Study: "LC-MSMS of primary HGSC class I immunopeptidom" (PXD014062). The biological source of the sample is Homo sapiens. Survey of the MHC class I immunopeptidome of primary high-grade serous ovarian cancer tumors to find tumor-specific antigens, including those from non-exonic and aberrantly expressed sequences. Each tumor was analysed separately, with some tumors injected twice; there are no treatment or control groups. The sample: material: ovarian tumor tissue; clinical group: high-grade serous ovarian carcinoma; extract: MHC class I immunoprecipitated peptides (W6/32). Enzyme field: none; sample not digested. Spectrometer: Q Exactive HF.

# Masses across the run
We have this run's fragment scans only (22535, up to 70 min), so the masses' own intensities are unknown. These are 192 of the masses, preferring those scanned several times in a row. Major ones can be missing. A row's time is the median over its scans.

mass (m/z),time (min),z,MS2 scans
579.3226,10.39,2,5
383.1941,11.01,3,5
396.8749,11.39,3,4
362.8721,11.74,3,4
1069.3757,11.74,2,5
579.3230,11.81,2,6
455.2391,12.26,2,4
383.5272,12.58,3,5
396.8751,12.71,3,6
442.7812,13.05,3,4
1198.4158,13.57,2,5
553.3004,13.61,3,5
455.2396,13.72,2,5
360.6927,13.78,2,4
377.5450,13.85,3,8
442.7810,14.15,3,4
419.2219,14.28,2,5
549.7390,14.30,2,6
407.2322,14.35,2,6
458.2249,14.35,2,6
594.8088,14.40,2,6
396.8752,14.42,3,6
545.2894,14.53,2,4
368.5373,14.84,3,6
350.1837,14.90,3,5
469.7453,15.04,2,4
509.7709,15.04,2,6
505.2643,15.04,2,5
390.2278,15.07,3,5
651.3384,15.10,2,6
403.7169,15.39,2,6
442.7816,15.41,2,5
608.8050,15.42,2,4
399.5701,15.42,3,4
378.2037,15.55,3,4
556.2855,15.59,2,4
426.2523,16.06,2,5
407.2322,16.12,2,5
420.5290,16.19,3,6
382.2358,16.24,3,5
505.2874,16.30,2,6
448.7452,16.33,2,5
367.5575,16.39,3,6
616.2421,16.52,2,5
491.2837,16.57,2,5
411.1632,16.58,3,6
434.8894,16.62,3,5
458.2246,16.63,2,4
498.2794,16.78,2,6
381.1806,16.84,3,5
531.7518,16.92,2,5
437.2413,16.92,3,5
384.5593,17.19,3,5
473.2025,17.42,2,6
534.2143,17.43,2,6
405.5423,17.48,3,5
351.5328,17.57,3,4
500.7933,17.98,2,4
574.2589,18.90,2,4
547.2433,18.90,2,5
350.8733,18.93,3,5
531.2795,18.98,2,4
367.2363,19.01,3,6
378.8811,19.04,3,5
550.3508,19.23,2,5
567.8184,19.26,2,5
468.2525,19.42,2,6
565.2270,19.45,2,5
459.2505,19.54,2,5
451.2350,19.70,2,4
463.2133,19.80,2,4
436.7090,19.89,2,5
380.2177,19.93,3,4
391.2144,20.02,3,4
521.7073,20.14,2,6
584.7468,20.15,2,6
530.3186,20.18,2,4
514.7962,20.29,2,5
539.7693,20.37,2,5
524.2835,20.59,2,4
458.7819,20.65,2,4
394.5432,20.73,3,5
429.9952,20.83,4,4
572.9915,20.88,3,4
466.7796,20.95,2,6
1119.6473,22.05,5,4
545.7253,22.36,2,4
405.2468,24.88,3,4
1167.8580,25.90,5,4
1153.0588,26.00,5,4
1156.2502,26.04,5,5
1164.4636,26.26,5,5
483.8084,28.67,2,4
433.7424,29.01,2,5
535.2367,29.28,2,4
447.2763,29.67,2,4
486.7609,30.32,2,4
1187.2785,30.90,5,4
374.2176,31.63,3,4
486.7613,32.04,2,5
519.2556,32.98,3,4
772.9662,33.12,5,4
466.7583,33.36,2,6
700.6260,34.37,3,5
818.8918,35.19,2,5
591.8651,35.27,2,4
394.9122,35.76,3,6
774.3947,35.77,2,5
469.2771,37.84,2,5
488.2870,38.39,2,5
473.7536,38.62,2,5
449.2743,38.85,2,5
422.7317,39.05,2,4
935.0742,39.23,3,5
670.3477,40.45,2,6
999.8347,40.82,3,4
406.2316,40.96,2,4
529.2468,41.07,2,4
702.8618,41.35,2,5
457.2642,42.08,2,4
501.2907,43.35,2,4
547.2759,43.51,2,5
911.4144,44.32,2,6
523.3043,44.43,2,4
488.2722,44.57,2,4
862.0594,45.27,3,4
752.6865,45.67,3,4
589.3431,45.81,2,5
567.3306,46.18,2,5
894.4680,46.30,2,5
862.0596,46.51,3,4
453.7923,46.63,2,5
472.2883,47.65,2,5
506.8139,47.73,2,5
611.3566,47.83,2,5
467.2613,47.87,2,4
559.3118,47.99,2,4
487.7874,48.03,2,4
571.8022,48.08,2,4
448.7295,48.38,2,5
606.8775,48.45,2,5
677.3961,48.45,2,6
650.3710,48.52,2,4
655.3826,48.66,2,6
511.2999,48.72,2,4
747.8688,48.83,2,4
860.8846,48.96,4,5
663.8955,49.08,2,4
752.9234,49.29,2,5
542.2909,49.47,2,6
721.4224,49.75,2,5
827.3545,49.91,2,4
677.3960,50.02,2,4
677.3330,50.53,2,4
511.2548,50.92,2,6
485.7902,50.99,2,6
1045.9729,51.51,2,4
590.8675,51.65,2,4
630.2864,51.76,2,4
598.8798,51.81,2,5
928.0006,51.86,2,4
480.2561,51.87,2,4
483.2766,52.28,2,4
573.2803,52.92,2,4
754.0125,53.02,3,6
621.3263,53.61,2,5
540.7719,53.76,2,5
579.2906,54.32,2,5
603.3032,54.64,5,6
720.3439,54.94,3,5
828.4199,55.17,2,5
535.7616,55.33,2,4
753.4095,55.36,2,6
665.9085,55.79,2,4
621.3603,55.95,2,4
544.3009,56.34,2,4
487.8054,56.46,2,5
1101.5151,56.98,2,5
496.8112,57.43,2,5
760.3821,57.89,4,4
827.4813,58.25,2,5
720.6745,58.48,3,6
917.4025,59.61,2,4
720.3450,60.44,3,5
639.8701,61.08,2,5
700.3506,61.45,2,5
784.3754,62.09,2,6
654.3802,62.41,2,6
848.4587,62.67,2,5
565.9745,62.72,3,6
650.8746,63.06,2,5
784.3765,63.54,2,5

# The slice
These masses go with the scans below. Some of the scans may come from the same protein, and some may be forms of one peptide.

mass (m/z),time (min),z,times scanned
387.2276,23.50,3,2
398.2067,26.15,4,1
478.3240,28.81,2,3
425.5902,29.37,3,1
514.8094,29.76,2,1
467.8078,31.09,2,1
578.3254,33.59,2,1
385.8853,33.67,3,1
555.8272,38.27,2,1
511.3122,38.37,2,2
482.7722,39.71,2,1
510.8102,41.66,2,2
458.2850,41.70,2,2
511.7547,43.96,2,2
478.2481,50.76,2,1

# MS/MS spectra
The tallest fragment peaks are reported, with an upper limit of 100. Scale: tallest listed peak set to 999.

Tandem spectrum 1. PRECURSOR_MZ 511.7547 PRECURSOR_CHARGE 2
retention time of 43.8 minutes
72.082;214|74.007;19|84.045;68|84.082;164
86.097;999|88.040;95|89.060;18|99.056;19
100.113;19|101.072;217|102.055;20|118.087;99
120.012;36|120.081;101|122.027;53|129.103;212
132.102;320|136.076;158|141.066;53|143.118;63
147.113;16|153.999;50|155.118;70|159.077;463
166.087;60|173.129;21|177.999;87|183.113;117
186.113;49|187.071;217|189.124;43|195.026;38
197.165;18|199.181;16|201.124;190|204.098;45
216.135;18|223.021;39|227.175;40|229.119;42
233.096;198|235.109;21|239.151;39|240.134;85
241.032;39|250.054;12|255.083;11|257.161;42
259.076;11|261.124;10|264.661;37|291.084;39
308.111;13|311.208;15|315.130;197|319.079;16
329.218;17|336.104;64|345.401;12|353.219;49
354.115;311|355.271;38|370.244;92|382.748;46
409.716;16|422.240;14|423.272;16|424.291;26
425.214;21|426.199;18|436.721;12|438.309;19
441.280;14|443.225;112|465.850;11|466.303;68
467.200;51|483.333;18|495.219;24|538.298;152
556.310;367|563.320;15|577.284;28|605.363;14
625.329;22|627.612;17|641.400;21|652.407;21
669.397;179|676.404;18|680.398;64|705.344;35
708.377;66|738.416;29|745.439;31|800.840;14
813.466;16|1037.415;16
Best candidate: SINQLITMC - very high, 99%
Protein: Talin-1 (TLN1, Q9Y490)
Identified fragments: 122.027 y1 | 354.115 y3 | 467.200 y4 | 201.124 b2 | 443.225 b4 | 556.310 b5 | 669.397 b6 | 336.104 y3-H2O | 183.113 b2-H2O | 425.214 b4-H2O | 426.199 b4-NH3 | 538.298 b5-H2O | 173.129 a2 | 641.400 a6 | 84.045 immonium Q-NH3 | 86.097 immonium L/I | 101.072 immonium Q

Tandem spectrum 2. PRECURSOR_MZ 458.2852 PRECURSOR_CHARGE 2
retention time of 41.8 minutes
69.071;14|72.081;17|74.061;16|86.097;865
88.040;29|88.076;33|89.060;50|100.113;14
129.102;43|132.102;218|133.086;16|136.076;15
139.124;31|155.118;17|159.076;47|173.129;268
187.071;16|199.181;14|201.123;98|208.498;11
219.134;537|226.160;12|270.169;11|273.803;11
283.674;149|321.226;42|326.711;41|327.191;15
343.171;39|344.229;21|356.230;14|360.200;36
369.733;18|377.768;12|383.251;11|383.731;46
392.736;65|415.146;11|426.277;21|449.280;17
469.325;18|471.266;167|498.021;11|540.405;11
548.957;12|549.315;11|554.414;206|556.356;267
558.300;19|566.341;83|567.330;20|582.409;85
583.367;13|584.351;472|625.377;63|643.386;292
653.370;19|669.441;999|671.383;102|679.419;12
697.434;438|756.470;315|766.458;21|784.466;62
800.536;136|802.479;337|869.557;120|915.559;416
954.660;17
Best candidate: DARKLISI - very high, 99%
Protein: TBC1 domain family member 2B (TBC1D2B, Q9UPU7)
Identified fragments: 132.102 y1 | 219.134 y2 | 800.536 y7 | 187.071 b2 | 343.171 b3 | 471.266 b4 | 584.351 b5 | 697.434 b6 | 784.466 b7 | 392.736 b7²⁺ | 201.123 y2-H2O | 566.341 b5-H2O | 283.674 b5-H2O²⁺ | 679.419 b6-H2O | 766.458 b7-H2O | 383.731 b7-H2O²⁺ | 88.040 a1 | 159.076 a2 | 556.356 a5 | 669.441 a6 | 756.470 a7 | 449.280 p-H2O²⁺ | 915.559 p | 469.325 int. ARKL | 86.097 immonium L/I

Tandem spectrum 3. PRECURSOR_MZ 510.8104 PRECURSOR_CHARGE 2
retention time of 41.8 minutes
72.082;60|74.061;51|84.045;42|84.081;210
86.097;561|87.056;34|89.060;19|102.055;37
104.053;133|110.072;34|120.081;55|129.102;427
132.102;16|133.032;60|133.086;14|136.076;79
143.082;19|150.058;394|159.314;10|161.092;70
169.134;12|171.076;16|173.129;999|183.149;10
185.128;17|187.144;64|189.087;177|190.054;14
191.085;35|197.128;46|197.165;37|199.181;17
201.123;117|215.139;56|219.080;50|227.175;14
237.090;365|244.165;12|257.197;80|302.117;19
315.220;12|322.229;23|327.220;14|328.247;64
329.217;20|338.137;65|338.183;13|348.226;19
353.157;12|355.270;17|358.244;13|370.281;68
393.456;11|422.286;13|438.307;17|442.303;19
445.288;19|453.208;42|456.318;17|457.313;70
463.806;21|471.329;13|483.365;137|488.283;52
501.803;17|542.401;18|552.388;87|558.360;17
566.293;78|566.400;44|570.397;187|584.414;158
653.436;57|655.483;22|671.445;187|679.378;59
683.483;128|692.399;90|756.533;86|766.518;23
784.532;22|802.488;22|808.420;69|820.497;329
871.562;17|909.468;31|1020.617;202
Best candidate: SIKKLITSM - very high, 99%
Protein: Talin-1 (TLN1, Q9Y490)
Identified fragments: 150.058 y1 | 237.090 y2 | 338.137 y3 | 692.399 y6 | 820.497 y7 | 201.123 b2 | 329.217 b3 | 457.313 b4 | 570.397 b5 | 683.483 b6 | 784.532 b7 | 871.562 b8 | 219.080 y2-H2O | 802.488 y7-H2O | 552.388 b5-H2O | 766.518 b7-H2O | 173.129 a2 | 542.401 a5 | 655.483 a6 | 756.533 a7 | 501.803 p-H2O²⁺ | 1020.617 p | 161.092 int. TS-CO | 171.076 int. TS-H2O | 187.144 int. IT-CO | 189.087 int. TS | 197.128 int. IT-H2O | 199.181 int. LI-CO | 215.139 int. IT | 227.175 int. LI | 257.197 int. KK | 355.270 int. KLI | 370.281 int. IKK | 456.318 int. KLIT | 483.365 int. IKKL | 74.061 immonium T | 84.081 immonium K-NH3 | 86.097 immonium L/I | 104.053 immonium M

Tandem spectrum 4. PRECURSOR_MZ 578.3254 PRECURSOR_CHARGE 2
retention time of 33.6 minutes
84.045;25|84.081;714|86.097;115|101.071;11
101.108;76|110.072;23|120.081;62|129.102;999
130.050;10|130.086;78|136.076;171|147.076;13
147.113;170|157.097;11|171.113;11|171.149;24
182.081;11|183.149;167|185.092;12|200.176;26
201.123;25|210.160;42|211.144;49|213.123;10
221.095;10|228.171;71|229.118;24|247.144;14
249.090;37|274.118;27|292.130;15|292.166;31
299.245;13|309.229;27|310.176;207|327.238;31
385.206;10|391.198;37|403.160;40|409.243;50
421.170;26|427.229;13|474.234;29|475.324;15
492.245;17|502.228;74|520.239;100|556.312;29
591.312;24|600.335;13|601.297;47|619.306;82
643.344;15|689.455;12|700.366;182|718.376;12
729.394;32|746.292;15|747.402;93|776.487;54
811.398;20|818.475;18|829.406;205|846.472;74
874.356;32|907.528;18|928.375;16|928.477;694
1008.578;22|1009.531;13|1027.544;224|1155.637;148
Best candidate: KVVEGSFVYK - very high, 99%
Protein: Rab GDP dissociation inhibitor alpha (GDI1, P31150)
Identified fragments: 147.113 y1 | 310.176 y2 | 409.243 y3 | 556.312 y4 | 643.344 y5 | 700.366 y6 | 829.406 y7 | 928.477 y8 | 1027.544 y9 | 228.171 b2 | 327.238 b3 | 600.335 b6 | 747.402 b7 | 846.472 b8 | 1009.531 b9 | 129.102 y1-H2O | 130.086 y1-NH3 | 292.166 y2-H2O | 811.398 y7-H2O | 210.160 b2-H2O | 211.144 b2-NH3 | 309.229 b3-H2O | 729.394 b7-H2O | 101.108 a1 | 200.176 a2 | 299.245 a3 | 818.475 a8 | 1155.637 p | 201.123 int. VE-CO | 229.118 int. VE | 247.144 int. FV | 274.118 int. GSF-H2O | 292.130 int. GSF | 385.206 int. VVEG | 391.198 int. GSFV | 421.170 int. EGSF | 84.045 immonium E-H2O | 84.081 immonium K-NH3 | 120.081 immonium F | 136.076 immonium Y

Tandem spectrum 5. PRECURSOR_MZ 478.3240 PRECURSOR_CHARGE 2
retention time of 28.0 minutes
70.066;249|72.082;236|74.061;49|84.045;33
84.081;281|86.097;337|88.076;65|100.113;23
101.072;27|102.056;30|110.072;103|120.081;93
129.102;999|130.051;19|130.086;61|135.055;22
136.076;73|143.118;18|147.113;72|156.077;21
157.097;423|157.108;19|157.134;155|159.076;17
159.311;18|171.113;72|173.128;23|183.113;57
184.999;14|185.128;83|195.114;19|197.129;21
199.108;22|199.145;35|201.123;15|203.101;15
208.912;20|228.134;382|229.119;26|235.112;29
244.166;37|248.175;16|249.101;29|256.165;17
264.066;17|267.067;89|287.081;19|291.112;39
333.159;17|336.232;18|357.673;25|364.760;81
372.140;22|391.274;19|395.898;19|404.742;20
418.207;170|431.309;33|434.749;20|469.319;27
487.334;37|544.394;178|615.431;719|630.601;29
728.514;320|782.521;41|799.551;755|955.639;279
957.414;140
Best candidate: GVALALRKK - very high, 99%
Protein: Bcl-2-like protein 13 (BCL2L13, Q9BXK5)
Identified fragments: 147.113 y1 | 431.309 y3 | 544.394 y4 | 615.431 y5 | 728.514 y6 | 364.760 y6²⁺ | 799.551 y7 | 157.097 b2 | 228.134 b3 | 130.086 y1-NH3 | 782.521 y7-NH3 | 129.102 a2 | 469.319 p-H2O²⁺ | 955.639 p | 143.118 int. VA-CO | 157.134 int. AL-CO | 171.113 int. VA | 185.128 int. AL | 256.165 int. ALA | 72.082 immonium V | 84.081 immonium K-NH3 | 86.097 immonium L/I

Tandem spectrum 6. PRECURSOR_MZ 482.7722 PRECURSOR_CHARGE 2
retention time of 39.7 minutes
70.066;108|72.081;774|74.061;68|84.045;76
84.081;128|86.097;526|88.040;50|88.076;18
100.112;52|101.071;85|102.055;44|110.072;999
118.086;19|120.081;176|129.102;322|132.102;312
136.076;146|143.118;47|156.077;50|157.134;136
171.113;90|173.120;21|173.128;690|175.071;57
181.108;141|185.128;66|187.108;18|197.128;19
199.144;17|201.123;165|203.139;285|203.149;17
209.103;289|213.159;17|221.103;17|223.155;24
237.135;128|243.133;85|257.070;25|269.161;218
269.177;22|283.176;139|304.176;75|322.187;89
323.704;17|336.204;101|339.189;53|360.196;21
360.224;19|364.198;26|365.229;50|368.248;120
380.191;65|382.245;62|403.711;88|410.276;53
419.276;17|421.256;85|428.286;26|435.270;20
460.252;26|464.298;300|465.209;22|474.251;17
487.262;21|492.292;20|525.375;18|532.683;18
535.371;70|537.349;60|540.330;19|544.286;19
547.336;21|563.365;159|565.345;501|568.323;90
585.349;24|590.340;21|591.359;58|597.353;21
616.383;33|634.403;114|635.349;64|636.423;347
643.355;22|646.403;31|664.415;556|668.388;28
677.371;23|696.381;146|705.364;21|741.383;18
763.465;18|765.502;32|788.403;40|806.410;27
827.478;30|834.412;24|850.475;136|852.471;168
Best candidate: HAIVFQHI - very high, 99%
Protein: Serine/threonine-protein phosphatase CPPED1 (CPPED1, Q9BRF8)
Identified fragments: 132.102 y1 | 269.161 y2 | 544.286 y4 | 643.355 y5 | 827.478 y7 | 209.103 b2 | 322.187 b3 | 421.256 b4 | 568.323 b5 | 696.381 b6 | 380.191 y3-NH3 | 304.176 b3-H2O | 181.108 a2 | 540.330 a5 | 668.388 a6 | 72.081 immonium V | 84.045 immonium Q-NH3 | 86.097 immonium L/I | 101.071 immonium Q | 110.072 immonium H | 120.081 immonium F
Apparently also in the isolation window: TVKVHVVAL/2 at m/z 483.31, with 201.123 b2 | 203.139 y2 | 428.286 b4 | 565.345 b5 | 664.415 b6 | 765.502 y7

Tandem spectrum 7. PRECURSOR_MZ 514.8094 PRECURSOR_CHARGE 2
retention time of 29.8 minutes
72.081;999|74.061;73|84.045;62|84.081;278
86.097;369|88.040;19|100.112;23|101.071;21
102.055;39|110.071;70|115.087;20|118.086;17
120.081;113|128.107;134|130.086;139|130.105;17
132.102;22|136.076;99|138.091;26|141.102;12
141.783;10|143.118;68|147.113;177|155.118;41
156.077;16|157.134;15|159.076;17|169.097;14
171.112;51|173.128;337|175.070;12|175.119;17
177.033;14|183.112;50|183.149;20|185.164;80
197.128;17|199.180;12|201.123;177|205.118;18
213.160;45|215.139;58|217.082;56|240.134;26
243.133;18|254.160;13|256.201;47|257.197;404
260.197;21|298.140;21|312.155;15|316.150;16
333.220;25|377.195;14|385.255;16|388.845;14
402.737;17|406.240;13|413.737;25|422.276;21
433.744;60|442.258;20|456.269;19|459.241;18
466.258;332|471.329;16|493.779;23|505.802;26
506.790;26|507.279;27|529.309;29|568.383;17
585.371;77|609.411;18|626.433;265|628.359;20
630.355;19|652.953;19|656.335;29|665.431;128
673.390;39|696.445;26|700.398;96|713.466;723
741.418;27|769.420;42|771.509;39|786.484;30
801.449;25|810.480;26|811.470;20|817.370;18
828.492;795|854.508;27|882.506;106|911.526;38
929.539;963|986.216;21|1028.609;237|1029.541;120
Best candidate: VTDSPRILK - very high, 99%
Protein: Protein DOP1B (DOP1B, Q9Y3R5)
Identified fragments: 147.113 y1 | 260.197 y2 | 626.433 y5 | 713.466 y6 | 828.492 y7 | 929.539 y8 | 201.123 b2 | 316.150 b3 | 656.335 b6 | 769.420 b7 | 882.506 b8 | 130.086 y1-NH3 | 609.411 y5-NH3 | 696.445 y6-NH3 | 810.480 y7-H2O | 811.470 y7-NH3 | 406.240 y7-NH3²⁺ | 911.526 y8-H2O | 456.269 y8-H2O²⁺ | 183.112 b2-H2O | 298.140 b3-H2O | 173.128 a2 | 854.508 a8 | 505.802 p-H2O²⁺ | 1028.609 p | 217.082 int. TD | 254.160 int. PR | 72.081 immonium V | 74.061 immonium T | 84.081 immonium K-NH3 | 86.097 immonium L/I | 88.040 immonium D

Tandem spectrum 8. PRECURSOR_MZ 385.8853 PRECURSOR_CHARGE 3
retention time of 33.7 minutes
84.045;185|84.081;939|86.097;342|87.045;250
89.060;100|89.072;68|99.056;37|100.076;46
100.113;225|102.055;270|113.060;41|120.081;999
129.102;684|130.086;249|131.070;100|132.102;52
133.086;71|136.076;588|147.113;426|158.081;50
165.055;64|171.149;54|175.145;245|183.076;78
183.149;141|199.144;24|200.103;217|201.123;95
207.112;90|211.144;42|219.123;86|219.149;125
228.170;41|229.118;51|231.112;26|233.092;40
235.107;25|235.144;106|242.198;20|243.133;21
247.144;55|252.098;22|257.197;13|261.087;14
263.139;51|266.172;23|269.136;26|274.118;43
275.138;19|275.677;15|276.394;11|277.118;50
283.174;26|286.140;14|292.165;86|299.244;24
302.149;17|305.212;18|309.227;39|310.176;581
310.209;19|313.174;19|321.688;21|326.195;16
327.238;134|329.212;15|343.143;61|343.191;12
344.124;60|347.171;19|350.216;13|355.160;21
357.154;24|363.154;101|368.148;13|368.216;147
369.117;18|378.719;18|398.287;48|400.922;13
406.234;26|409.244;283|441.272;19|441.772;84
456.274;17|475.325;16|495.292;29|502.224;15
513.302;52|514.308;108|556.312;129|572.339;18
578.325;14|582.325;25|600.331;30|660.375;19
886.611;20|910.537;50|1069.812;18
The same neutral mass as scan 4, in a different charge state and at about the same time. The peaks in common include that scan's b2, b3, b6, y1, y2, y3 and y4.
Best candidate: KVVEGSFVYK - very high, 99%
Protein: Rab GDP dissociation inhibitor alpha (GDI1, P31150)
Identified fragments: 147.113 y1 | 310.176 y2 | 409.244 y3 | 556.312 y4 | 228.170 b2 | 327.238 b3 | 513.302 b5 | 600.331 b6 | 129.102 y1-H2O | 130.086 y1-NH3 | 292.165 y2-H2O | 313.174 y5-H2O²⁺ | 211.144 b2-NH3 | 309.227 b3-H2O | 310.209 b3-NH3 | 495.292 b5-H2O | 582.325 b6-H2O | 299.244 a3 | 572.339 a6 | 578.325 p²⁺ | 286.140 int. VEG | 84.045 immonium E-H2O | 84.081 immonium K-NH3 | 102.055 immonium E | 120.081 immonium F | 136.076 immonium Y

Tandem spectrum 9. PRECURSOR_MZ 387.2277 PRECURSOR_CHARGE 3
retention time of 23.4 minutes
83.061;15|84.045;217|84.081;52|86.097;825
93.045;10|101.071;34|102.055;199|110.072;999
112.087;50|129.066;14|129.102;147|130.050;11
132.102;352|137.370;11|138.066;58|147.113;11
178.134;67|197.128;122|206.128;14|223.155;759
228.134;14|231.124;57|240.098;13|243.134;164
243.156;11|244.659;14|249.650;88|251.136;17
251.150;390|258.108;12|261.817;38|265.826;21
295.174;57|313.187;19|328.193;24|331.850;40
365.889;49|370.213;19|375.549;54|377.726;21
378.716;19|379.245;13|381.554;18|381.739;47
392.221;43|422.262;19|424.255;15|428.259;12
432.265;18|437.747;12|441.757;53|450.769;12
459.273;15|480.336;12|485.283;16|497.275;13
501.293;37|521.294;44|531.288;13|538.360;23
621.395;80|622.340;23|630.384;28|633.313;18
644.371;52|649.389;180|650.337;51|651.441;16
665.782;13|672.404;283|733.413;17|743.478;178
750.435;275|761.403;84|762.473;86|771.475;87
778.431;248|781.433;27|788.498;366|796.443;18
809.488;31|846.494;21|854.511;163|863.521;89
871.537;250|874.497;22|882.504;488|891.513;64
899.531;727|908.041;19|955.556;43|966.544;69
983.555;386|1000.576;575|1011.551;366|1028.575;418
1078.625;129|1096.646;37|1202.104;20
Best candidate: HIKHRVQEL - very high, 99%
Protein: Talin-1 (TLN1, Q9Y490)
Identified fragments: 132.102 y1 | 644.371 y5 | 781.433 y6 | 251.150 b2 | 379.245 b3 | 672.404 b5 | 771.475 b6 | 899.531 b7 | 1028.575 b8 | 243.134 y2-H2O | 891.513 y7-H2O | 249.650 b4-H2O²⁺ | 328.193 b5-NH3²⁺ | 377.726 b6-NH3²⁺ | 882.504 b7-NH3 | 441.757 b7-NH3²⁺ | 1011.551 b8-NH3 | 223.155 a2 | 743.478 a6 | 871.537 a7 | 1000.576 a8 | 381.554 p-NH3³⁺ | 228.134 int. VQ | 240.098 int. QE-H2O | 258.108 int. QE | 422.262 int. KHR | 521.294 int. HRVQ | 84.045 immonium E-H2O | 84.081 immonium K-NH3 | 86.097 immonium L/I | 101.071 immonium Q | 102.055 immonium E | 110.072 immonium H | 112.087 immonium R-NH3

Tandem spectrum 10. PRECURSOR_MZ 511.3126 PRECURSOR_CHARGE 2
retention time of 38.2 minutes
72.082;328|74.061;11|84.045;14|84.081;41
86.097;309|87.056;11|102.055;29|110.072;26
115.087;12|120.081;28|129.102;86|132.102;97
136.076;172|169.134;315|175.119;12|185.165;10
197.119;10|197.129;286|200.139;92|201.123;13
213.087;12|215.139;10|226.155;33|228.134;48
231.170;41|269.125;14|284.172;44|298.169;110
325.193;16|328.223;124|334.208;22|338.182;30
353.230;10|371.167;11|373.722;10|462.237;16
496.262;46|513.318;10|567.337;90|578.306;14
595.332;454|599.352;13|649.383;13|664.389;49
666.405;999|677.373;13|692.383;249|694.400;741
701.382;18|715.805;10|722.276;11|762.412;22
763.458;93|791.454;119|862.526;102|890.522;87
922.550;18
Best candidate: VPRQNVPVI - very high, 99%
Protein: Epidermal growth factor receptor kinase substrate 8 (EPS8, Q12929)
Identified fragments: 132.102 y1 | 231.170 y2 | 328.223 y3 | 922.550 y8 | 197.129 b2 | 353.230 b3 | 595.332 b5 | 298.169 b5²⁺ | 694.400 b6 | 791.454 b7 | 890.522 b8 | 578.306 b5-NH3 | 677.373 b6-NH3 | 169.134 a2 | 567.337 a5 | 666.405 a6 | 763.458 a7 | 862.526 a8 | 496.262 int. PRQN | 692.383 int. PRQNVP | 72.082 immonium V | 84.045 immonium Q-NH3 | 86.097 immonium L/I | 87.056 immonium N

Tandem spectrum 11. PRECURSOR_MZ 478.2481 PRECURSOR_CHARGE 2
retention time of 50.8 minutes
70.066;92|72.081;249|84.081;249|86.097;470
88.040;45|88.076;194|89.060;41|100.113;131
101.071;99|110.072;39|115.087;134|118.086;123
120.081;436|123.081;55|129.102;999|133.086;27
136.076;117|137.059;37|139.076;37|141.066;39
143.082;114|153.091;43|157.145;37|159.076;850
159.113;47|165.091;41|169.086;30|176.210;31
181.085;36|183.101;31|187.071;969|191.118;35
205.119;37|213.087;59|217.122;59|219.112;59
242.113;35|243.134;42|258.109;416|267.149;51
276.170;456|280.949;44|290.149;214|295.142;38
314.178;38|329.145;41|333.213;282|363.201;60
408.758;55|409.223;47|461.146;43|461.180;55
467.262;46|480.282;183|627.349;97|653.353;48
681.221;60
Best candidate: DAAAFFKSV - very high, 99%
Protein: Sodium/hydrogen exchanger 7 (SLC9A7, Q96T83)
Identified fragments: 118.086 y1 | 205.119 y2 | 333.213 y3 | 480.282 y4 | 627.349 y5 | 314.178 y5²⁺ | 187.071 b2 | 258.109 b3 | 329.145 b4 | 88.040 a1 | 159.076 a2 | 115.087 int. AA-CO | 143.082 int. AA | 191.118 int. AF-CO | 219.112 int. AF | 267.149 int. FF-CO | 276.170 int. FK | 290.149 int. AAF | 295.142 int. FF | 363.201 int. FKS | 72.081 immonium V | 84.081 immonium K-NH3 | 120.081 immonium F

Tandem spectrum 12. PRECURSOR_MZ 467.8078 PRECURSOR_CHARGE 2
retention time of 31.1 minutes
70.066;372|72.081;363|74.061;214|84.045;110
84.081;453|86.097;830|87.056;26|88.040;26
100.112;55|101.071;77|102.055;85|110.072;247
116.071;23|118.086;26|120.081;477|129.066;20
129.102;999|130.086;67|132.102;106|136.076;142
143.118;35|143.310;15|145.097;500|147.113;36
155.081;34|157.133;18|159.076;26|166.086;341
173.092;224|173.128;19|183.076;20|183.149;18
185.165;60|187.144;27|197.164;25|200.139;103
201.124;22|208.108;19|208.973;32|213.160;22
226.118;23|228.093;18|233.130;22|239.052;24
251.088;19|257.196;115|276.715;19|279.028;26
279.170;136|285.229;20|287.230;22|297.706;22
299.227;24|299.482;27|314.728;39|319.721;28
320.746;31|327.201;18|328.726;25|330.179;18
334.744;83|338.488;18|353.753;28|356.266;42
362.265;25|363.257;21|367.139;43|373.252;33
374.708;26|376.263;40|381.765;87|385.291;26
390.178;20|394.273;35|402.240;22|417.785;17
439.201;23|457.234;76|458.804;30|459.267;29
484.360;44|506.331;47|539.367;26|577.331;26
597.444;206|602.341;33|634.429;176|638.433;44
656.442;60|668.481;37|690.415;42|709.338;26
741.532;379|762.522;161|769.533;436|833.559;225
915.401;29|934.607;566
Best candidate: TAKKKVLF - very high, 99%
Protein: Nucleotide exchange factor SIL1 (SIL1, Q9H173)
Identified fragments: 166.086 y1 | 279.170 y2 | 506.331 y4 | 634.429 y5 | 762.522 y6 | 381.765 y6²⁺ | 833.559 y7 | 173.092 b2 | 656.442 b6 | 328.726 b6²⁺ | 769.533 b7 | 373.252 y6-NH3²⁺ | 155.081 b2-H2O | 539.367 b5-H2O | 638.433 b6-H2O | 319.721 b6-H2O²⁺ | 376.263 b7-H2O²⁺ | 74.061 a1 | 145.097 a2 | 741.532 a7 | 458.804 p-H2O²⁺ | 934.607 p | 185.165 int. VL-CO | 200.139 int. AK | 213.160 int. VL | 257.196 int. KK | 356.266 int. KKV | 385.291 int. KKK | 484.360 int. KKKV | 72.081 immonium V | 84.081 immonium K-NH3 | 86.097 immonium L/I | 120.081 immonium F

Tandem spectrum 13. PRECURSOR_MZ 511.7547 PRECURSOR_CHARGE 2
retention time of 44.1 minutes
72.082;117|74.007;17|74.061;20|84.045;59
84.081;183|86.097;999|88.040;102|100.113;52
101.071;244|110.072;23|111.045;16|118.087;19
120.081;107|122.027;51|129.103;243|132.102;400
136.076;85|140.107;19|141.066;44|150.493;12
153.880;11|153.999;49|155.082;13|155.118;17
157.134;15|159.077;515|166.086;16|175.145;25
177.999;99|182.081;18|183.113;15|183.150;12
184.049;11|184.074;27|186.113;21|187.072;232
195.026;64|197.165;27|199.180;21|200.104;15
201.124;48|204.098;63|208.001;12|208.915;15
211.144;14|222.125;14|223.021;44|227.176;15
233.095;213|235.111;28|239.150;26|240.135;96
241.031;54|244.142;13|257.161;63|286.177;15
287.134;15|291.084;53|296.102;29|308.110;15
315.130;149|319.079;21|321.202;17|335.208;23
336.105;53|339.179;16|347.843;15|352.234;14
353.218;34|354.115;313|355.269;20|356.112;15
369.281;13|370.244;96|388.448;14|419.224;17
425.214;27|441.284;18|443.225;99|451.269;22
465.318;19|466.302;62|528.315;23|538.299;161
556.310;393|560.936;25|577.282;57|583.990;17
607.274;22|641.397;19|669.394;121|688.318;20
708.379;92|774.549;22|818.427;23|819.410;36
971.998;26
Same precursor as scan 1 and at about the same time. Recurring here: that scan's b2, b4, b5, b6, y1 and y3.
Best candidate: SINQLITMC - high, 95%
Protein: Talin-1 (TLN1, Q9Y490)
Identified fragments: 122.027 y1 | 354.115 y3 | 201.124 b2 | 443.225 b4 | 556.310 b5 | 669.394 b6 | 336.105 y3-H2O | 183.113 b2-H2O | 425.214 b4-H2O | 538.299 b5-H2O | 528.315 a5 | 641.397 a6 | 74.061 immonium T | 84.045 immonium Q-NH3 | 86.097 immonium L/I | 101.071 immonium Q

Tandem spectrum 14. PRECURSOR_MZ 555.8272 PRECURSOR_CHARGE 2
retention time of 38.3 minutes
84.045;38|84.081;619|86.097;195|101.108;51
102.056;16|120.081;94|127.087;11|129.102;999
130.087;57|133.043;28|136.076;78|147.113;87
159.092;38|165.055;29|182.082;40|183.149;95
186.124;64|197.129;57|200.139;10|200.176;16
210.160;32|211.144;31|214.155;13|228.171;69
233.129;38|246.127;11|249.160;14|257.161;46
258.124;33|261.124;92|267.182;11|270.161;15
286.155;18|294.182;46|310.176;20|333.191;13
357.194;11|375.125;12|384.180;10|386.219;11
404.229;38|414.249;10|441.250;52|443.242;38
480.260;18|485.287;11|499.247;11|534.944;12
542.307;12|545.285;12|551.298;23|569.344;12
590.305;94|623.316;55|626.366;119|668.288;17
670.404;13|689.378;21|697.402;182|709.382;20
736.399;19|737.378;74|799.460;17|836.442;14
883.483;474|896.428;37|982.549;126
Best candidate: KVWAGKFFK - very high, 99%
Protein: Myosin light chain kinase, smooth muscle (MYLK, Q15746)
Identified fragments: 147.113 y1 | 294.182 y2 | 441.250 y3 | 569.344 y4 | 626.366 y5 | 697.402 y6 | 883.483 y7 | 982.549 y8 | 228.171 b2 | 414.249 b3 | 485.287 b4 | 542.307 b5 | 670.404 b6 | 129.102 y1-H2O | 130.087 y1-NH3 | 210.160 b2-H2O | 211.144 b2-NH3 | 799.460 b7-H2O | 101.108 a1 | 200.176 a2 | 257.161 int. AGK | 333.191 int. GKF | 357.194 int. VWA | 404.229 int. AGKF | 443.242 int. WAGK | 480.260 int. GKFF | 84.081 immonium K-NH3 | 120.081 immonium F | 159.092 immonium W

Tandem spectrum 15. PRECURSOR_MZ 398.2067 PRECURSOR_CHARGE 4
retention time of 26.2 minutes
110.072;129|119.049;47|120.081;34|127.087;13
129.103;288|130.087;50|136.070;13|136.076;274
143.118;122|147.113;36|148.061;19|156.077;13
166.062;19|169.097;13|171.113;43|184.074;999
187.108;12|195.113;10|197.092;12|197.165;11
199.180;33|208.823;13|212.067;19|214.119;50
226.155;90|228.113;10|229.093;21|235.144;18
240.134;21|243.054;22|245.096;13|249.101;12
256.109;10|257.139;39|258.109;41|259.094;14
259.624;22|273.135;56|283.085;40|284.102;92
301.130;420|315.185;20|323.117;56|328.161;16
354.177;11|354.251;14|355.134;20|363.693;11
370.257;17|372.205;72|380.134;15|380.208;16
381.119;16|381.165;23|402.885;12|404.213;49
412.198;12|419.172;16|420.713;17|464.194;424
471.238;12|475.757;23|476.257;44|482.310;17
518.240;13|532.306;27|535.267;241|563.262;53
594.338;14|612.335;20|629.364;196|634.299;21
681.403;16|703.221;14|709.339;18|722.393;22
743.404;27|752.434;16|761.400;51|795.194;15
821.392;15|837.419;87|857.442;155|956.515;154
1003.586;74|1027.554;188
Best candidate: YHYVAVNNPKKQE - very high, 99%
Protein: Dolichyl-diphosphooligosaccharide--protein glycosyltransferase subunit 4 (OST4, P0C6T2)
Identified fragments: 148.061 y1 | 404.213 y3 | 532.306 y4 | 629.364 y5 | 315.185 y5²⁺ | 743.404 y6 | 372.205 y6²⁺ | 857.442 y7 | 956.515 y8 | 1027.554 y9 | 476.257 y12³⁺ | 301.130 b2 | 464.194 b3 | 563.262 b4 | 634.299 b5 | 258.109 y2-H2O | 259.094 y2-NH3 | 612.335 y5-NH3 | 363.693 y6-NH3²⁺ | 420.713 y7-NH3²⁺ | 273.135 a2 | 535.267 a4 | 143.118 int. VA-CO | 171.113 int. VA | 214.119 int. VN | 226.155 int. PK | 229.093 int. NN | 328.161 int. VNN | 354.251 int. PKK | 471.238 int. HYVA | 482.310 int. PKKQ | 110.072 immonium H | 136.076 immonium Y

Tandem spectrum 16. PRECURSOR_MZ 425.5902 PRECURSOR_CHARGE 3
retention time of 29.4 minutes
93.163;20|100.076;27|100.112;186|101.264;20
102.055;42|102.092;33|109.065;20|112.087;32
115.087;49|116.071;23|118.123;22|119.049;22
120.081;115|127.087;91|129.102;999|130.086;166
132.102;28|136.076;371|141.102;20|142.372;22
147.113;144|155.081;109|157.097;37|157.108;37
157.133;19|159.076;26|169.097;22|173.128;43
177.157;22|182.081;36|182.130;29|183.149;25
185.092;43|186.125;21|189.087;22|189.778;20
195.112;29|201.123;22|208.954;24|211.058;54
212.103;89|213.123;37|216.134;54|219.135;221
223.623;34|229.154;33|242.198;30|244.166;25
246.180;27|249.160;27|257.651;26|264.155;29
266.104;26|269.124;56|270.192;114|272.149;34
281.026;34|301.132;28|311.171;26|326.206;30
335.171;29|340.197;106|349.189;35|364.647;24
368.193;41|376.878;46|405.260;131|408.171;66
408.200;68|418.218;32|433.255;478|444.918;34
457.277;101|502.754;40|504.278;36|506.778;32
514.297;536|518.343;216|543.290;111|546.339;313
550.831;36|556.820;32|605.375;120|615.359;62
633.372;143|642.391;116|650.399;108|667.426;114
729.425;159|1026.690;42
Best candidate: RIYLSKGPNVK - very high, 99%
Protein: TRPM8 channel-associated factor 1 (TCAF1, Q9Y4C2)
Identified fragments: 147.113 y1 | 246.180 y2 | 457.277 y4 | 514.297 y5 | 257.651 y5²⁺ | 642.391 y6 | 729.425 y7 | 270.192 b2 | 433.255 b3 | 546.339 b4 | 633.372 b5 | 129.102 y1-H2O | 130.086 y1-NH3 | 229.154 y2-NH3 | 550.831 y10-H2O²⁺ | 127.087 b2-NH3²⁺ | 615.359 b5-H2O | 506.778 b9-NH3²⁺ | 242.198 a2 | 405.260 a3 | 518.343 a4 | 605.375 a5 | 155.081 int. GP | 173.128 int. LS-CO | 186.125 int. KG | 201.123 int. LS | 212.103 int. PN | 216.134 int. SK | 269.124 int. GPN | 311.171 int. PNV | 368.193 int. GPNV | 112.087 immonium R-NH3 | 136.076 immonium Y

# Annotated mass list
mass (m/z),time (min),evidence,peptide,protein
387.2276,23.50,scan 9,HIKHRVQEL,TLN1
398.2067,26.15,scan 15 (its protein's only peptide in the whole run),YHYVAVNNPKKQE,OST4 (rests on one peptide)
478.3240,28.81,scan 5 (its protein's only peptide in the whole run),GVALALRKK,BCL2L13 (rests on one peptide)
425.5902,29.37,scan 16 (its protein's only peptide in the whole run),RIYLSKGPNVK,TCAF1 (rests on one peptide)
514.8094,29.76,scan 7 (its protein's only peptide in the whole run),VTDSPRILK,DOP1B (rests on one peptide)
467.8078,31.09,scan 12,TAKKKVLF,SIL1
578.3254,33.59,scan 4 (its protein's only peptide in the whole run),KVVEGSFVYK,GDI1 (rests on one peptide)
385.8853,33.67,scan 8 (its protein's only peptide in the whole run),KVVEGSFVYK,GDI1 (rests on one peptide)
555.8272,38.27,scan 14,KVWAGKFFK,MYLK
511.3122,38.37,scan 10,VPRQNVPVI,EPS8
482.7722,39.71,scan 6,HAIVFQHI,CPPED1
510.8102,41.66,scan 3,SIKKLITSM,TLN1
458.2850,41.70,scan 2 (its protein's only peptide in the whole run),DARKLISI,TBC1D2B (rests on one peptide)
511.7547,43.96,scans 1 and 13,SINQLITMC,TLN1
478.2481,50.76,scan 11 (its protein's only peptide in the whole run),DAAAFFKSV,SLC9A7 (rests on one peptide)

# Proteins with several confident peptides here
- Scans 1, 3, 9 and 13: 3 peptides of Talin-1 (TLN1, Q9Y490). These scans cover residues 1345-1353, 1643-1651 and 1915-1923 of its 2541 residues.